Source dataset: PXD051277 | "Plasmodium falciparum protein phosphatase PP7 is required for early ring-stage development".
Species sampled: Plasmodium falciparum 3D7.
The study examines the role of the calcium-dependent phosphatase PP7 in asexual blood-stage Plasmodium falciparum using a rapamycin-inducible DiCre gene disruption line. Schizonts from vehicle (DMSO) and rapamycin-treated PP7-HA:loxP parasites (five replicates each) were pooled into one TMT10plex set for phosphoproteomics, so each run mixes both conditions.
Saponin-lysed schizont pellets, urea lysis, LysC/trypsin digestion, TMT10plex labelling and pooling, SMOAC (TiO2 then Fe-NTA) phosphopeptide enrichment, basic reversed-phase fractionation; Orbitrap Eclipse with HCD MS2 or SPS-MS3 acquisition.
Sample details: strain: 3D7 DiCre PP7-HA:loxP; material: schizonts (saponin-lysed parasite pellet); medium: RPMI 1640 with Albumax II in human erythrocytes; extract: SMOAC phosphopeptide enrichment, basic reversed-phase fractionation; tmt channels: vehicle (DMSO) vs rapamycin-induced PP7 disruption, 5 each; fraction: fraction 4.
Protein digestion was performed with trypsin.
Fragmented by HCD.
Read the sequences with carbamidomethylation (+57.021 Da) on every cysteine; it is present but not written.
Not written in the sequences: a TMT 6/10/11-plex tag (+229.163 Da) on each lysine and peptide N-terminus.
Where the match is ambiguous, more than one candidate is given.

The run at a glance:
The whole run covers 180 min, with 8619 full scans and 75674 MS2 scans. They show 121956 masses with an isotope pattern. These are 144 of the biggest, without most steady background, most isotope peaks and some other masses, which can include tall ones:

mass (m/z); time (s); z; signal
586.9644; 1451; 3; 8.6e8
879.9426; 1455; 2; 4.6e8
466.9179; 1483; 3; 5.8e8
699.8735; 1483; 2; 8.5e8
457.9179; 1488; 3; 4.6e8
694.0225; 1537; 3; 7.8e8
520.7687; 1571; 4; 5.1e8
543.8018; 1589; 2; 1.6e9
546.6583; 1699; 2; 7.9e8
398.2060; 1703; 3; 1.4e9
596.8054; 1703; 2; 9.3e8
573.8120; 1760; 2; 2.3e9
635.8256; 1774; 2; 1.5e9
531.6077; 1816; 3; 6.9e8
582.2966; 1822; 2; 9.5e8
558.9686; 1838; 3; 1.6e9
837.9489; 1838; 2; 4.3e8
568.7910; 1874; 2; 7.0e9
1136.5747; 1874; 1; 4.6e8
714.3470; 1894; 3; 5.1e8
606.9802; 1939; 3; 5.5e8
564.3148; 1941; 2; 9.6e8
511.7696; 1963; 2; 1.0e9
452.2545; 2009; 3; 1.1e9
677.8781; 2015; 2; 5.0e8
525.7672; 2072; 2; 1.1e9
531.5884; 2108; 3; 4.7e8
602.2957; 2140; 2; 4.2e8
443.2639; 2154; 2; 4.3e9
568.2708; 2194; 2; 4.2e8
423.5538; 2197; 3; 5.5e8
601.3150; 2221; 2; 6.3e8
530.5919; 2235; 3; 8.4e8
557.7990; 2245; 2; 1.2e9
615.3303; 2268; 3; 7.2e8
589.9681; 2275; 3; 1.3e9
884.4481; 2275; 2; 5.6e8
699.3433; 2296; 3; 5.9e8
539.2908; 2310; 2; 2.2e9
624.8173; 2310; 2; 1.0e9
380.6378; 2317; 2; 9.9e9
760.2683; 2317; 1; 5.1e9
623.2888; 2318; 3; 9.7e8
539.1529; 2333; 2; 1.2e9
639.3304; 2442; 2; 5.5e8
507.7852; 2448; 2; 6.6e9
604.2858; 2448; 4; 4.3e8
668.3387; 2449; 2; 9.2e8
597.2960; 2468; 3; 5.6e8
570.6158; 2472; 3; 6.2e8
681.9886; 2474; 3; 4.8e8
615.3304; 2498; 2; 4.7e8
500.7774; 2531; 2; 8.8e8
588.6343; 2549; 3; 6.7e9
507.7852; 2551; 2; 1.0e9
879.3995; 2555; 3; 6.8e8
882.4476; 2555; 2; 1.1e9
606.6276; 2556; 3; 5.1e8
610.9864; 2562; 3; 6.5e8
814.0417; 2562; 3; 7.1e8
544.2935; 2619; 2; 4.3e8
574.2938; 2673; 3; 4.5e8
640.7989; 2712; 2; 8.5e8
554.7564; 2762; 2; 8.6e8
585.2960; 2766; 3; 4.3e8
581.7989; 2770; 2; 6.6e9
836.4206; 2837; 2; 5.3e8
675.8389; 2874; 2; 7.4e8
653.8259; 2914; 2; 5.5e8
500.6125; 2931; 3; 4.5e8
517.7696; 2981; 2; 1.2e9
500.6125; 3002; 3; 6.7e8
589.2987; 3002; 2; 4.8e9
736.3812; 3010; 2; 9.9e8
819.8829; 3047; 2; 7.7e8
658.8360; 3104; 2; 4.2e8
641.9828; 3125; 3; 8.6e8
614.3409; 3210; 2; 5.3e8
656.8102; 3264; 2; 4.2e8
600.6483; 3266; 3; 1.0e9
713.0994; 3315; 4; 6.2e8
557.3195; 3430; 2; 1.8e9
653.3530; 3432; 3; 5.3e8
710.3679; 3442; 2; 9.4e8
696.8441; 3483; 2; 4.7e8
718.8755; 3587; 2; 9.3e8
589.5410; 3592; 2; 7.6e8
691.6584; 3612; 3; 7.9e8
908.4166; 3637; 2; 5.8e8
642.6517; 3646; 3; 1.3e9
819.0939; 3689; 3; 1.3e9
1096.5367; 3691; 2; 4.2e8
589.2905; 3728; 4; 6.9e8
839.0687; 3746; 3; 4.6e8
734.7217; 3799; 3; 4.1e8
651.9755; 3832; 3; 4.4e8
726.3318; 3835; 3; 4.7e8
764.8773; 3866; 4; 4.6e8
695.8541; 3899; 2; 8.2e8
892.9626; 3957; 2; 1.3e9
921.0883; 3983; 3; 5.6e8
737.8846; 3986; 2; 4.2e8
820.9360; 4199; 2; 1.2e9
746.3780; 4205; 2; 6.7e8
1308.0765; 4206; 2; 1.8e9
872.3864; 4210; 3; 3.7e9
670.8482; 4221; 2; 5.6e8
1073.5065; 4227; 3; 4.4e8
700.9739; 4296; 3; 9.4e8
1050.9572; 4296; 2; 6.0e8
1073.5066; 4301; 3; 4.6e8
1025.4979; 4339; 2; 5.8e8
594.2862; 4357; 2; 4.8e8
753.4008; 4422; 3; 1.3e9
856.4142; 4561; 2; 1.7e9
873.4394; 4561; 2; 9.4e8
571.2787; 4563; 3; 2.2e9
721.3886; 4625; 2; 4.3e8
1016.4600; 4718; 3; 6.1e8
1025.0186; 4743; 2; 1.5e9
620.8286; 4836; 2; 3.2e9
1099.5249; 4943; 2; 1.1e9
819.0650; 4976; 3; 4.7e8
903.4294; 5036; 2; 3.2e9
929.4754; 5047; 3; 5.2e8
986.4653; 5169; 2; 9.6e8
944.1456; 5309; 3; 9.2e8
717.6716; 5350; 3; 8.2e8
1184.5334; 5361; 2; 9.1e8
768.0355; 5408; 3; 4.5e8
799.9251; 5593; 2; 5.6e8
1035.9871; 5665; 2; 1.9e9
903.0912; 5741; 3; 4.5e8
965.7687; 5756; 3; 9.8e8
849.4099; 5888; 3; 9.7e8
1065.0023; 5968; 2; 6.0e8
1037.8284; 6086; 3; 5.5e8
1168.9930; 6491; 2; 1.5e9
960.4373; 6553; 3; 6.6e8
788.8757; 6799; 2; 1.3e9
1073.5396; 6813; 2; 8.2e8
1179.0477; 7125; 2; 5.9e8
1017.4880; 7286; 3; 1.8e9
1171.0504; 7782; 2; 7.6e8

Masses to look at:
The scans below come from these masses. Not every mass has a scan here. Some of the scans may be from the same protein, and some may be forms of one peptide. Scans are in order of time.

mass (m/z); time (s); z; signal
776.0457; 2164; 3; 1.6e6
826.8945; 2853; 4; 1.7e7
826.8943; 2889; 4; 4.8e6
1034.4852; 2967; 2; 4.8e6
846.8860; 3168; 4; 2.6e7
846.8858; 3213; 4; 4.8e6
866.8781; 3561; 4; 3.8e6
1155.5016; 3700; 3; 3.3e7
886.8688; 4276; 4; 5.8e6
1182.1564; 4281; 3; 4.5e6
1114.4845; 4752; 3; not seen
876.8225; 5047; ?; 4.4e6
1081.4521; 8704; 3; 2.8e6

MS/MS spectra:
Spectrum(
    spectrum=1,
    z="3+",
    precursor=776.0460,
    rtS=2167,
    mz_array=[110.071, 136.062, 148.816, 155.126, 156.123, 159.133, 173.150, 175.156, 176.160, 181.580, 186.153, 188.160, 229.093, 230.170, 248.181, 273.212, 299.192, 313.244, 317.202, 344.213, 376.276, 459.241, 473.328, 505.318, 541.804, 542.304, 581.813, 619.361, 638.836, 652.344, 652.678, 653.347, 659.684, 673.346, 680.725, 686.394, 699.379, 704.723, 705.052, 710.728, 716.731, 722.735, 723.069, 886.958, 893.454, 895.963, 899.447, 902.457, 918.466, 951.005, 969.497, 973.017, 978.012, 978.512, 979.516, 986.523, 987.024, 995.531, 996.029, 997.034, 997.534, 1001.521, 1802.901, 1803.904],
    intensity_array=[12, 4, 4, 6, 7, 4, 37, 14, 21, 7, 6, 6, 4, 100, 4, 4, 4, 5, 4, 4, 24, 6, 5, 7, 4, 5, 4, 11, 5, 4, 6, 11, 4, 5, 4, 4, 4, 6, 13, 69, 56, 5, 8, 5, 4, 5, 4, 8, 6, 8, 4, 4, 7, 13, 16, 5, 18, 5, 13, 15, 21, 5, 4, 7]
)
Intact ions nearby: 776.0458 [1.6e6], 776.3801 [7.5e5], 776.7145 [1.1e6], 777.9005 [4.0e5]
Marked peaks:
- 230.170: tag ion
- 376.276: y1
- 459.241: y5-18(2+)
- 505.318: y2
- 581.813: y7(2+)
- 619.361: y3
- 638.836: y8(2+)
- 673.346: y9-98(2+)
- 918.466: y5-17
Best hit: S[+79.9663]KES[+79.9663]NNICRNEK
Estimated probability: 0.90

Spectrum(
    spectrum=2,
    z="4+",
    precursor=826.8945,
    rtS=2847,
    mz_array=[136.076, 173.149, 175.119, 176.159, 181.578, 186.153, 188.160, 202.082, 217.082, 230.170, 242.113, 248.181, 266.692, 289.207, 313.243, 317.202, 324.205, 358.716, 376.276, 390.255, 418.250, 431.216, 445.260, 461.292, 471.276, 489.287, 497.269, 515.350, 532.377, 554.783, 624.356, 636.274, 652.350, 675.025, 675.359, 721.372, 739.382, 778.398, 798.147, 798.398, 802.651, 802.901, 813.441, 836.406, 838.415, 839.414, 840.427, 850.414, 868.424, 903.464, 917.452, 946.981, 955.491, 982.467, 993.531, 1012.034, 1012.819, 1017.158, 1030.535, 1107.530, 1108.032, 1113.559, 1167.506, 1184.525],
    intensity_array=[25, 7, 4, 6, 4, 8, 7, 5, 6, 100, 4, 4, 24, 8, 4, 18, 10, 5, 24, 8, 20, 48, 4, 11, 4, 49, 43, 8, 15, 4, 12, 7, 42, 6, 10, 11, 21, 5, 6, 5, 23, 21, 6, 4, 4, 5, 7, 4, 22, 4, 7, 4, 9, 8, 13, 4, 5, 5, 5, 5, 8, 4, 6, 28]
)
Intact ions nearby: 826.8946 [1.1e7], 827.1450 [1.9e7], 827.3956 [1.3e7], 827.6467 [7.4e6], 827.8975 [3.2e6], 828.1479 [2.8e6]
Marked peaks:
- 136.076: Y immonium
- 202.082: internal-NS
- 217.082: internal-SE
- 230.170: tag ion
- 266.692: y2(2+)
- 289.207: a1
- 317.202: b1
- 324.205: y3(2+)
- 358.716: y4-98(2+)
- 376.276: y1
- 390.255: a2
- 418.250: b2
- 461.292: a3
- 471.276: b3-18
- 489.287: b3
- 497.269: y6-98(2+)
- 515.350: y2-17
- 532.377: y2
- 554.783: y7-98(2+)
- 624.356: a4
- 652.350: b4
- 721.372: b5-18
- 739.382: b5
- 838.415: y9-17(2+)
- 840.427: a6
- 850.414: b6-18
- 868.424: b6
- 955.491: y12-98(2+)
- 982.467: b7
- 993.531: y6-98
- 1012.034: y13-98(2+)
- 1107.530: b16(2+)
- 1108.032: b16(2+) iso1
- 1167.506: b9-17
- 1184.525: b9
Best hit: STAYSENSDISNNKEDYNS[+79.9663]DRK
Estimated probability: 0.99

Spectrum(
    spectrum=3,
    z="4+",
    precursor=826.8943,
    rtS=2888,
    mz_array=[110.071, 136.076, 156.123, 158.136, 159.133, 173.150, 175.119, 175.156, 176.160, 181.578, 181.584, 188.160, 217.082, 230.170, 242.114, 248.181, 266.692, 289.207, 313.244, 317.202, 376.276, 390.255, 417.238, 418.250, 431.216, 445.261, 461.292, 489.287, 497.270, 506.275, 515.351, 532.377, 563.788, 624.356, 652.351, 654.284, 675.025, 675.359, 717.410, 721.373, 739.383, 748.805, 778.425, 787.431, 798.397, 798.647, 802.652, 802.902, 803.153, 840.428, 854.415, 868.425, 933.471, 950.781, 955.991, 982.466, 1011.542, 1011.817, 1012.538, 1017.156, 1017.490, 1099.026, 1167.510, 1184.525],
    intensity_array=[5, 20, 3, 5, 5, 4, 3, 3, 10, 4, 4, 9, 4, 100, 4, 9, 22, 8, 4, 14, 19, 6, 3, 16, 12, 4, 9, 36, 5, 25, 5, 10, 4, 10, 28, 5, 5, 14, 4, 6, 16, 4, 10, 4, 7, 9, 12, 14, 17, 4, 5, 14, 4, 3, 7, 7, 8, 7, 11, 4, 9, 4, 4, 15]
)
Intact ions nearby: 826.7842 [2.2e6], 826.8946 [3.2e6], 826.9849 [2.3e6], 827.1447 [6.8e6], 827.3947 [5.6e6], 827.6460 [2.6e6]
The same precursor as scan 2. A modification may sit on another residue here, which would move the fragments between the two sites. Recurring here: scan 2's b4, b5, b6, b7, b9, y1, y2 and y2(2+).
Marked peaks:
- 136.076: Y immonium
- 217.082: internal-SE
- 230.170: tag ion
- 266.692: y2(2+)
- 289.207: a1
- 317.202: b1
- 376.276: y1
- 390.255: a2
- 418.250: b2
- 461.292: a3
- 489.287: b3
- 497.270: y6-18(2+)
- 506.275: y6(2+)
- 515.351: y2-17
- 532.377: y2
- 563.788: y7(2+)
- 624.356: a4
- 652.351: b4
- 717.410: y4-17
- 721.373: b5-18
- 739.383: b5
- 840.428: a6
- 868.425: b6
- 982.466: b7
- 1011.542: y6
- 1167.510: b9-17
- 1184.525: b9
Best hit: STAYSENSDIS[+79.9663]NNKEDYNSDRK
Estimated probability: 0.95

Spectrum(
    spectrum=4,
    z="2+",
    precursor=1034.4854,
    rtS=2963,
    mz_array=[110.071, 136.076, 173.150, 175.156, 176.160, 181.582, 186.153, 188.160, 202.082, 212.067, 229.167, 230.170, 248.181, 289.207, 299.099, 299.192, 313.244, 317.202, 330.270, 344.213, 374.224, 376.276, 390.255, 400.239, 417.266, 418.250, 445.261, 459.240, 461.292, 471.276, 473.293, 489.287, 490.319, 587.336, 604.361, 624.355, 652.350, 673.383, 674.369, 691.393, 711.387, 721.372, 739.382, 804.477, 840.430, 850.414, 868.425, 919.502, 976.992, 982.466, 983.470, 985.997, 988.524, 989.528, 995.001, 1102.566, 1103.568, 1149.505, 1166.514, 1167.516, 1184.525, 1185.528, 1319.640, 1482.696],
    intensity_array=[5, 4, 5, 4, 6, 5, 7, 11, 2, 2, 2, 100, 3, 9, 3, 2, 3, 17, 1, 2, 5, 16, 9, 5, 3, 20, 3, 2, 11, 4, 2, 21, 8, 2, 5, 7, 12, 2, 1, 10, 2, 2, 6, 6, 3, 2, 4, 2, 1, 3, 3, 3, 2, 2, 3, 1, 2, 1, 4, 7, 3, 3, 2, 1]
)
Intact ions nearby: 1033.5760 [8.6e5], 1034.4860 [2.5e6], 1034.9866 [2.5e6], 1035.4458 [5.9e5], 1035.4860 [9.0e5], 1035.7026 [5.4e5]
Against scan 3, this peptide measures about 1236.59 Da lighter. Shared peaks include scan 3's b1, b2, b3, b4, b5, b6, b7 and y1.
Marked peaks:
- 136.076: Y immonium
- 202.082: internal-SN
- 230.170: tag ion
- 289.207: a1
- 317.202: b1
- 376.276: y1
- 390.255: a2
- 400.239: b2-18
- 418.250: b2
- 461.292: a3
- 471.276: b3-18
- 473.293: y2-17
- 489.287: b3
- 490.319: y2
- 587.336: y3-17
- 604.361: y3
- 624.355: a4
- 652.350: b4
- 673.383: y4-18
- 674.369: y4-17
- 691.393: y4
- 711.387: a5
- 721.372: b5-18
- 739.382: b5
- 804.477: y5
- 840.430: a6
- 850.414: b6-18
- 868.425: b6
- 919.502: y6
- 982.466: b7
- 983.470: b7 iso1
- 988.524: y7-98
- 989.528: y7-98 iso1
- 1102.566: y8-98
- 1103.568: y8-98 iso1
- 1166.514: b9-98
Best hit: STAYSENS[+79.9663]DISNNK
Estimated probability: 0.99

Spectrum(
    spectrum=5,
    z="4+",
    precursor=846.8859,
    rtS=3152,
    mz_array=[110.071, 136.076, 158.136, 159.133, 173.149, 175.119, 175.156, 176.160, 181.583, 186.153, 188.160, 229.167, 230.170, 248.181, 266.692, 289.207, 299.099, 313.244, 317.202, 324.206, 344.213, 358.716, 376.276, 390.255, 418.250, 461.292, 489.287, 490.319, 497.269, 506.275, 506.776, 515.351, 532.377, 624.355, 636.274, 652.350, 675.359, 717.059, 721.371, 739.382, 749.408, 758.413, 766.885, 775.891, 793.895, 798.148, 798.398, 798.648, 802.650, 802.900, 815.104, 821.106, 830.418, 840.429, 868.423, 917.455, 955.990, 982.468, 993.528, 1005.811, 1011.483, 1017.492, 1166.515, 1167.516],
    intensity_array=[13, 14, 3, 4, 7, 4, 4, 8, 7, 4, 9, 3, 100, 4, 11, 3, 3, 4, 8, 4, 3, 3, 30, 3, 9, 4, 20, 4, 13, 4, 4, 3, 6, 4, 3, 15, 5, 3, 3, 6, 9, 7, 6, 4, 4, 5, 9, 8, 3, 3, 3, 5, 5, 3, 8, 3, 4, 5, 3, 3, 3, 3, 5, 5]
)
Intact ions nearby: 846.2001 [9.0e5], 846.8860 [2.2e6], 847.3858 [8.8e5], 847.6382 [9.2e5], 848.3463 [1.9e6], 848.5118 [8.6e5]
Compared with scan 2, this peptide measures about 79.97 Da heavier. Recurring here: scan 2's b4, b5, b6, b7, y1, y2, y2(2+) and y3(2+).
Marked peaks:
- 136.076: Y immonium
- 230.170: tag ion
- 266.692: y2(2+)
- 289.207: a1
- 317.202: b1
- 324.206: y3(2+)
- 358.716: y4-98(2+)
- 376.276: y1
- 390.255: a2
- 418.250: b2
- 461.292: a3
- 489.287: b3
- 497.269: y6-98(2+)
- 515.351: y2-17
- 532.377: y2
- 624.355: a4
- 652.350: b4
- 721.371: b5-18
- 739.382: b5
- 840.429: a6
- 868.423: b6
- 982.468: b7
- 993.528: y6-98
- 1166.515: b9-98
- 1167.516: b9-98 iso1
Best hit: STAYSENS[+79.9663]DISNNKEDYNS[+79.9663]DRK
Estimated probability: 0.55
Runners-up: STAYSENSDIS[+79.9663]NNKEDYNS[+79.9663]DRK (confidence 0.40)
Too few site-determining ions to place the modification firmly.

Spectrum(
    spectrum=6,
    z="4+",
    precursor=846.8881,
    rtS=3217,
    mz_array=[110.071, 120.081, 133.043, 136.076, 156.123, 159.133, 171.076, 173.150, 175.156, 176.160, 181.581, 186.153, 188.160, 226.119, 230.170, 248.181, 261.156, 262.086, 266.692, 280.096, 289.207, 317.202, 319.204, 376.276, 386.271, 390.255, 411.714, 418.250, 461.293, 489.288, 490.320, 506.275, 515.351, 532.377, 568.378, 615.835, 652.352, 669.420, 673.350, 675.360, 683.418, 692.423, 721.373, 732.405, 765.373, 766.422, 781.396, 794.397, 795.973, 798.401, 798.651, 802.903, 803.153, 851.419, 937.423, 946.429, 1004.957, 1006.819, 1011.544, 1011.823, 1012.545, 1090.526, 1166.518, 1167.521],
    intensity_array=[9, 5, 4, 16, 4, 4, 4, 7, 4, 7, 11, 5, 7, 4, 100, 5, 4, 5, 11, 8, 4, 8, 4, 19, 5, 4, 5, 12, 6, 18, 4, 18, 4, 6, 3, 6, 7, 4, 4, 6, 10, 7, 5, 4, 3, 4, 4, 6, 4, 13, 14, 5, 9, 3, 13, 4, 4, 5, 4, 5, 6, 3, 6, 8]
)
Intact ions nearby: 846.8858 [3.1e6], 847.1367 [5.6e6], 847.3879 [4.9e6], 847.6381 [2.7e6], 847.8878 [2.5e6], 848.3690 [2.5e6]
Compared with scan 2, the neutral mass is about 79.97 Da heavier. The peaks in common include scan 2's b1, b2, b3, b4, y1, y2 and y2(2+).
Marked peaks:
- 136.076: Y immonium
- 230.170: tag ion
- 266.692: y2(2+)
- 289.207: a1
- 317.202: b1
- 376.276: y1
- 390.255: a2
- 418.250: b2
- 461.293: a3
- 489.288: b3
- 506.275: y6(2+)
- 515.351: y2-17
- 532.377: y2
- 652.352: b4
- 721.373: b5-98
- 1011.544: y6
- 1166.518: b9-98
- 1167.521: b9-98 iso1
Best hit: STAYS[+79.9663]ENSDIS[+79.9663]NNKEDYNSDRK
Estimated probability: 0.60
Runners-up: STAYSENS[+79.9663]DIS[+79.9663]NNKEDYNSDRK (confidence 0.25)
Too few site-determining ions to place the modification firmly.

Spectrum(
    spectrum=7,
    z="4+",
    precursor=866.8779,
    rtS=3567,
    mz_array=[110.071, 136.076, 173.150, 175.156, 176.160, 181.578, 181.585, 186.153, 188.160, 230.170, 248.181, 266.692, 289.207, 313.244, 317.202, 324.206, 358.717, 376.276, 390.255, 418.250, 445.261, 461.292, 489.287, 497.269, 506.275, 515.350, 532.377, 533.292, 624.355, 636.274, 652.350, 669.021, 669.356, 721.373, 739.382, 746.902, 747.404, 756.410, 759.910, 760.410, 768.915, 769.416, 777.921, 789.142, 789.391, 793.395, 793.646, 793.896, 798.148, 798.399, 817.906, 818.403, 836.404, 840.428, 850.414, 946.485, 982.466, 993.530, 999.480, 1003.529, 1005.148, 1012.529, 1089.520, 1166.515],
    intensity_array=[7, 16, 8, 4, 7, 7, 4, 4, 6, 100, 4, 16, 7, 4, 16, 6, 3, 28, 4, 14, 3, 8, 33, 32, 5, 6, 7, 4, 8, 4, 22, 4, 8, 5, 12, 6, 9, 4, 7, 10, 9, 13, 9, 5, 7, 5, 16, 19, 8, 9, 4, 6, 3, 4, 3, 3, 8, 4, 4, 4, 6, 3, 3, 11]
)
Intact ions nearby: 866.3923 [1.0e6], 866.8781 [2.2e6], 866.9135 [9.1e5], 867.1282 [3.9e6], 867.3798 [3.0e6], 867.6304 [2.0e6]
Compared with scan 2, this peptide measures about 159.93 Da heavier. The peaks in common include scan 2's b3, b4, b5, b7, y1, y2, y2(2+) and y3(2+).
Marked peaks:
- 136.076: Y immonium
- 230.170: tag ion
- 266.692: y2(2+)
- 289.207: a1
- 317.202: b1
- 324.206: y3(2+)
- 358.717: y4-98(2+)
- 376.276: y1
- 390.255: a2
- 418.250: b2
- 461.292: a3
- 489.287: b3
- 497.269: y6-98(2+)
- 515.350: y2-17
- 532.377: y2
- 624.355: a4
- 652.350: b4
- 721.373: b5-18
- 739.382: b5
- 850.414: b6-18
- 982.466: b7
- 993.530: y6-98
- 1166.515: b9-98
Best hit: STAYSENS[+79.9663]DIS[+79.9663]NNKEDYNS[+79.9663]DRK
Estimated probability: 0.95

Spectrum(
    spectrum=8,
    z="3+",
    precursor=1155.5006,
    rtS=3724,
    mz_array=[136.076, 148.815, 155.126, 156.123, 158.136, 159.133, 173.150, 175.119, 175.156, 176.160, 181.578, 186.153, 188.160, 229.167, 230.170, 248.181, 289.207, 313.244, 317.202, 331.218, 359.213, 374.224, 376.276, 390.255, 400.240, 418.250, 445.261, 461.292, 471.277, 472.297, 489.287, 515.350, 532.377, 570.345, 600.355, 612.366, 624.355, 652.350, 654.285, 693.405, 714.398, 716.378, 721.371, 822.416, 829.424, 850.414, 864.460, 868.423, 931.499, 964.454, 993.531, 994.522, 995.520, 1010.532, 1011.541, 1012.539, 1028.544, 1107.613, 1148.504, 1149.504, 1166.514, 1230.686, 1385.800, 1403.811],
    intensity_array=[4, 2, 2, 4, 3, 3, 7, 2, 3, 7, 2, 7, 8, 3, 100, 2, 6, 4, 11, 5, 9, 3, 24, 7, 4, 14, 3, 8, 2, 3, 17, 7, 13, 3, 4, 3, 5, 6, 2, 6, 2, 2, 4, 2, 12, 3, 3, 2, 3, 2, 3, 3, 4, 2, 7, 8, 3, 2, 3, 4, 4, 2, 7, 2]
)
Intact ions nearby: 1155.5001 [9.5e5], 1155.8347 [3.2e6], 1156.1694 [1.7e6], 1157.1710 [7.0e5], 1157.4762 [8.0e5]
Marked peaks:
- 136.076: Y immonium
- 230.170: tag ion
- 289.207: a1
- 317.202: b1
- 376.276: y1
- 390.255: a2
- 400.240: b2-18
- 418.250: b2
- 461.292: a3
- 471.277: b3-18
- 489.287: b3
- 515.350: y2-17
- 532.377: y2
- 624.355: a4
- 652.350: b4
- 716.378: internal-NKED
- 721.371: b5-98
- 850.414: b6-98
- 964.454: b7-98
- 993.531: y6-18
- 994.522: y6-17
- 995.520: y6-17 iso1
- 1011.541: y6
- 1012.539: y6 iso1
- 1149.504: parent-18(3+)
Best hit: STAYS[+79.9663]ENS[+79.9663]DIS[+79.9663]NNKEDYNSDRK
Estimated probability: 0.20
Runners-up: STAYSENS[+79.9663]DIS[+79.9663]NNKEDYNS[+79.9663]DRK (confidence 0.15); STAYS[+79.9663]ENSDIS[+79.9663]NNKEDYNS[+79.9663]DRK (confidence 0.05)
Too few site-determining ions to place the modification firmly.

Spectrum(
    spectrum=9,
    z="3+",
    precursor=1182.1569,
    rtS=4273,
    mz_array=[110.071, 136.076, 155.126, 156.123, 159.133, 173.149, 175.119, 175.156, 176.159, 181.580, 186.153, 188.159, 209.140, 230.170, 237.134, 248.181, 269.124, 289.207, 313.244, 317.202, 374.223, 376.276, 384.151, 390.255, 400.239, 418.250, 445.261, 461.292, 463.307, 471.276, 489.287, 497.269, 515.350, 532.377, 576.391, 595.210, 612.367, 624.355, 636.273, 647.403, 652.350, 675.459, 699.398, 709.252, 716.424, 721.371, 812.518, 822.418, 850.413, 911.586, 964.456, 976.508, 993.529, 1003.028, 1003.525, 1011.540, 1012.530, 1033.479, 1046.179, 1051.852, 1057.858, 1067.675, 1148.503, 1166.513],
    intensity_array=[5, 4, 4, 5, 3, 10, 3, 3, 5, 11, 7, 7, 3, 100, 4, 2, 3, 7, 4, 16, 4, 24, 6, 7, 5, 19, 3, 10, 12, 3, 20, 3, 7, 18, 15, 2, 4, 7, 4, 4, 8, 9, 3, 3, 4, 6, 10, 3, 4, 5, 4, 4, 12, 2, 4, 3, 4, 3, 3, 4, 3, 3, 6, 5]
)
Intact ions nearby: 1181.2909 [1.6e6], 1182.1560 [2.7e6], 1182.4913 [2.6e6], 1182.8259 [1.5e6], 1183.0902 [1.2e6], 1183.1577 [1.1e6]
Against scan 7, the neutral mass is about 79.97 Da heavier. The peaks in common include scan 7's b1, b2, b3, b4, y1 and y2.
Marked peaks:
- 136.076: Y immonium
- 230.170: tag ion
- 289.207: a1
- 317.202: b1
- 376.276: y1
- 390.255: a2
- 400.239: b2-18
- 418.250: b2
- 461.292: a3
- 471.276: b3-18
- 489.287: b3
- 497.269: y6-98(2+)
- 515.350: y2-17
- 532.377: y2
- 624.355: a4
- 647.403: y3
- 652.350: b4
- 716.424: y4-98
- 721.371: b5-98
- 850.413: b6-98
- 964.456: b7-98
- 993.529: y6-98
Best hit: STAYS[+79.9663]ENS[+79.9663]DIS[+79.9663]NNKEDYNS[+79.9663]DRK
Estimated probability: 0.90
Runners-up: STAYS[+79.9663]ENSDIS[+79.9663]NNKEDY[+79.9663]NS[+79.9663]DRK (confidence 0.10)
Too few site-determining ions to place the modification firmly.

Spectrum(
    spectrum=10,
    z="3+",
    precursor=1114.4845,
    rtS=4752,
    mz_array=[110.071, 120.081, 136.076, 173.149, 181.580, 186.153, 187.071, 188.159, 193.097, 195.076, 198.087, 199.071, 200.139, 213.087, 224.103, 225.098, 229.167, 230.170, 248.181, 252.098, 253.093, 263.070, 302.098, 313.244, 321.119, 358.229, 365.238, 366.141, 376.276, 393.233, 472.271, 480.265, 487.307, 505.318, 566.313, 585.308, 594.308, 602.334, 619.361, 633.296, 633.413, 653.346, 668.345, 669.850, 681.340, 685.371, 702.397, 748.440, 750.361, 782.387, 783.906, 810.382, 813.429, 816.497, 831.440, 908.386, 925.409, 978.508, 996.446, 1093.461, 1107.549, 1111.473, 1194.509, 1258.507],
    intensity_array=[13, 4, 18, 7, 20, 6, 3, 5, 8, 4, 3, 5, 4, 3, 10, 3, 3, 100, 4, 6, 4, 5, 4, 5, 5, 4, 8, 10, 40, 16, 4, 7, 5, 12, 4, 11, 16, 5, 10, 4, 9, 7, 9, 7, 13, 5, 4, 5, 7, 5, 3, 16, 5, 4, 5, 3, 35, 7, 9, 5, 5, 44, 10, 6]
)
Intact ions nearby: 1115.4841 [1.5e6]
Marked peaks: no ion series assigned
Best hit: unknown

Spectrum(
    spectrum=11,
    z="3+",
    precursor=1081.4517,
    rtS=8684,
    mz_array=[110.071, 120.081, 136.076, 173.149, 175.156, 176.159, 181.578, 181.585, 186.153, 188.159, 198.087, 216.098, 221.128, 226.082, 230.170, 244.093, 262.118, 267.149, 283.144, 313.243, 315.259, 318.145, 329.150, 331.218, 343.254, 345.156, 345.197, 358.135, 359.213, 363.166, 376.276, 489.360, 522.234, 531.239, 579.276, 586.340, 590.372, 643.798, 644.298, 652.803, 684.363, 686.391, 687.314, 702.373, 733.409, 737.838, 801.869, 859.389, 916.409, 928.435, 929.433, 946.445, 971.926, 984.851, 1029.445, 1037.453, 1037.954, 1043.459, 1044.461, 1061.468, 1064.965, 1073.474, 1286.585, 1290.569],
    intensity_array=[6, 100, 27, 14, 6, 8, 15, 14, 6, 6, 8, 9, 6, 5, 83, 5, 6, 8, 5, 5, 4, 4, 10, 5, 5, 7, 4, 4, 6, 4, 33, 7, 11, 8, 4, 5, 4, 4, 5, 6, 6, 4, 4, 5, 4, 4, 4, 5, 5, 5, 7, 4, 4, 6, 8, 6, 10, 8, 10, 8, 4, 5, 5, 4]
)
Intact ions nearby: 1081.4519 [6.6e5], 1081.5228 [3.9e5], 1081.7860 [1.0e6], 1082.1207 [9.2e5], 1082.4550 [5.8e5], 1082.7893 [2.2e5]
Marked peaks:
- 120.081: F immonium
- 136.076: Y immonium
- 230.170: tag ion
- 329.150: y2
- 358.135: internal-NNE
- 522.234: b7-18(2+)
- 531.239: b7(2+)
- 684.363: b4-18
- 702.373: b4
- 928.435: b6-18
- 946.445: b6
- 1037.453: b16-17(2+)
- 1037.954: b16-17(2+) iso1
- 1043.459: b7-18
- 1044.461: b7-18 iso1
- 1061.468: b7
Best hit: SRNDEDDLESTQNNENAYFNT[+79.9663]FFY
Estimated probability: 0.35
Runners-up: SRNDEDDLESTQNNENAY[+79.9663]FNTFFY (confidence 0.10); SRNDEDDLES[+79.9663]TQNNENAYFNTFFY (confidence 0.05); SRNDEDDLEST[+79.9663]QNNENAYFNTFFY (confidence 0.05)
Too few site-determining ions to place the modification firmly.

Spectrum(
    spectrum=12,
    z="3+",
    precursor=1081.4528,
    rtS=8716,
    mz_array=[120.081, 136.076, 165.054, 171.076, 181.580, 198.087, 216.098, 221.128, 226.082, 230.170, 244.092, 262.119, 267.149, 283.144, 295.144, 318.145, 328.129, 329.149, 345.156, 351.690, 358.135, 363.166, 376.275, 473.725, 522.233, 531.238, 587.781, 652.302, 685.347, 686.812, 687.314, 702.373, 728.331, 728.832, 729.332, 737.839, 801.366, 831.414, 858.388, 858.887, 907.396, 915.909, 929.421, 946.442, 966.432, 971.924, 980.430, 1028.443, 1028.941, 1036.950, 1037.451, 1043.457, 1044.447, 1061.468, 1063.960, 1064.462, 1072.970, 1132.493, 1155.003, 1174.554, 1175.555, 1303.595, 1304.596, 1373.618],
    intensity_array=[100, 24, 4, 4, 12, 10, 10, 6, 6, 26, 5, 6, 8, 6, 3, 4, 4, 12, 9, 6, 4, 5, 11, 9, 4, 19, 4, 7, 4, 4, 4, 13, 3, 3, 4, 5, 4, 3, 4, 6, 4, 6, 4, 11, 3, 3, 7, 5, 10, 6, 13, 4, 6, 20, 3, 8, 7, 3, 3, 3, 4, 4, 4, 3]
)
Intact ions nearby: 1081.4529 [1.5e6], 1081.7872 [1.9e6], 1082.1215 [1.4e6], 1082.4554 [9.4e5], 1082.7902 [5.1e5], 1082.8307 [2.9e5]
Marked peaks:
- 120.081: F immonium
- 136.076: Y immonium
- 198.087: internal-NT-18
- 216.098: internal-NT
- 226.082: internal-NE-18
- 230.170: tag ion
- 244.092: internal-NE
- 262.119: internal-FN
- 267.149: internal-FF-28
- 295.144: internal-FF
- 329.149: y2
- 345.156: internal-FNT-18
- 351.690: b4(2+)
- 358.135: internal-NNE
- 363.166: internal-FNT
- 473.725: b6(2+)
- 522.233: b7-18(2+)
- 531.238: b7(2+)
- 587.781: b8(2+)
- 652.302: b9(2+)
- 685.347: b4-17
- 686.812: b10-98(2+)
- 687.314: b10-98(2+) iso1
- 702.373: b4
- 801.366: b12-98(2+)
- 831.414: b5
- 858.388: b13-98(2+)
- 858.887: b13-98(2+) iso1
- 929.421: b6-17
- 946.442: b6
- 1036.950: b16-98(2+)
- 1037.451: b16-98(2+) iso1
- 1043.457: b7-18
- 1044.447: b7-17
- 1061.468: b7
- 1174.554: b8
- 1175.555: b8 iso1
- 1303.595: b9
- 1304.596: b9 iso1
Best hit: SRNDEDDLES[+79.9663]TQNNENAYFNTFFY
Estimated probability: 0.80
Runners-up: SRNDEDDLEST[+79.9663]QNNENAYFNTFFY (confidence 0.10)
Too few site-determining ions to place the modification firmly.

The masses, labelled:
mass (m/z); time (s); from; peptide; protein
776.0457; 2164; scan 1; S[+79.9663]KES[+79.9663]NNICRNEK; Dynamin N-terminal domain-containing protein (Q8IB44)
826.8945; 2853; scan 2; STAYSENSDISNNKEDYNS[+79.9663]DRK; Dynamin N-terminal domain-containing protein (Q8IB44)
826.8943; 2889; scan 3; STAYSENSDIS[+79.9663]NNKEDYNSDRK; Dynamin N-terminal domain-containing protein (Q8IB44)
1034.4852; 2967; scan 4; STAYSENS[+79.9663]DISNNK; Dynamin N-terminal domain-containing protein (Q8IB44)
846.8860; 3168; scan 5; STAYSENS[+79.9663]DISNNKEDYNS[+79.9663]DRK (site uncertain); Dynamin N-terminal domain-containing protein (Q8IB44)
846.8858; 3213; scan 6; STAYS[+79.9663]ENSDIS[+79.9663]NNKEDYNSDRK (site uncertain); Dynamin N-terminal domain-containing protein (Q8IB44)
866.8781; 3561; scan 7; STAYSENS[+79.9663]DIS[+79.9663]NNKEDYNS[+79.9663]DRK; Dynamin N-terminal domain-containing protein (Q8IB44)
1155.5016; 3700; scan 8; STAYS[+79.9663]ENS[+79.9663]DIS[+79.9663]NNKEDYNSDRK (only a guess); Dynamin N-terminal domain-containing protein (Q8IB44), if the peptide is right
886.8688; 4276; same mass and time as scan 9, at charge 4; STAYS[+79.9663]ENS[+79.9663]DIS[+79.9663]NNKEDYNS[+79.9663]DRK (site uncertain); Dynamin N-terminal domain-containing protein (Q8IB44)
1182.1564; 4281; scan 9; STAYS[+79.9663]ENS[+79.9663]DIS[+79.9663]NNKEDYNS[+79.9663]DRK (site uncertain); Dynamin N-terminal domain-containing protein (Q8IB44)
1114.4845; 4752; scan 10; unknown; -
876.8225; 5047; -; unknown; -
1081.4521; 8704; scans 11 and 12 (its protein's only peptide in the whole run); SRNDEDDLES[+79.9663]TQNNENAYFNTFFY (site uncertain); CST complex subunit STN1 (Q8IIN9) (rests on one peptide)

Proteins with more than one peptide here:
- Scans 1, 2, 3, 4, 5, 6, 7 and 9: 3 peptides of Dynamin N-terminal domain-containing protein (PF3D7_0821000, Q8IB44). These scans cover residues 17-50 of its 514 residues. Scan 8 may belong here too.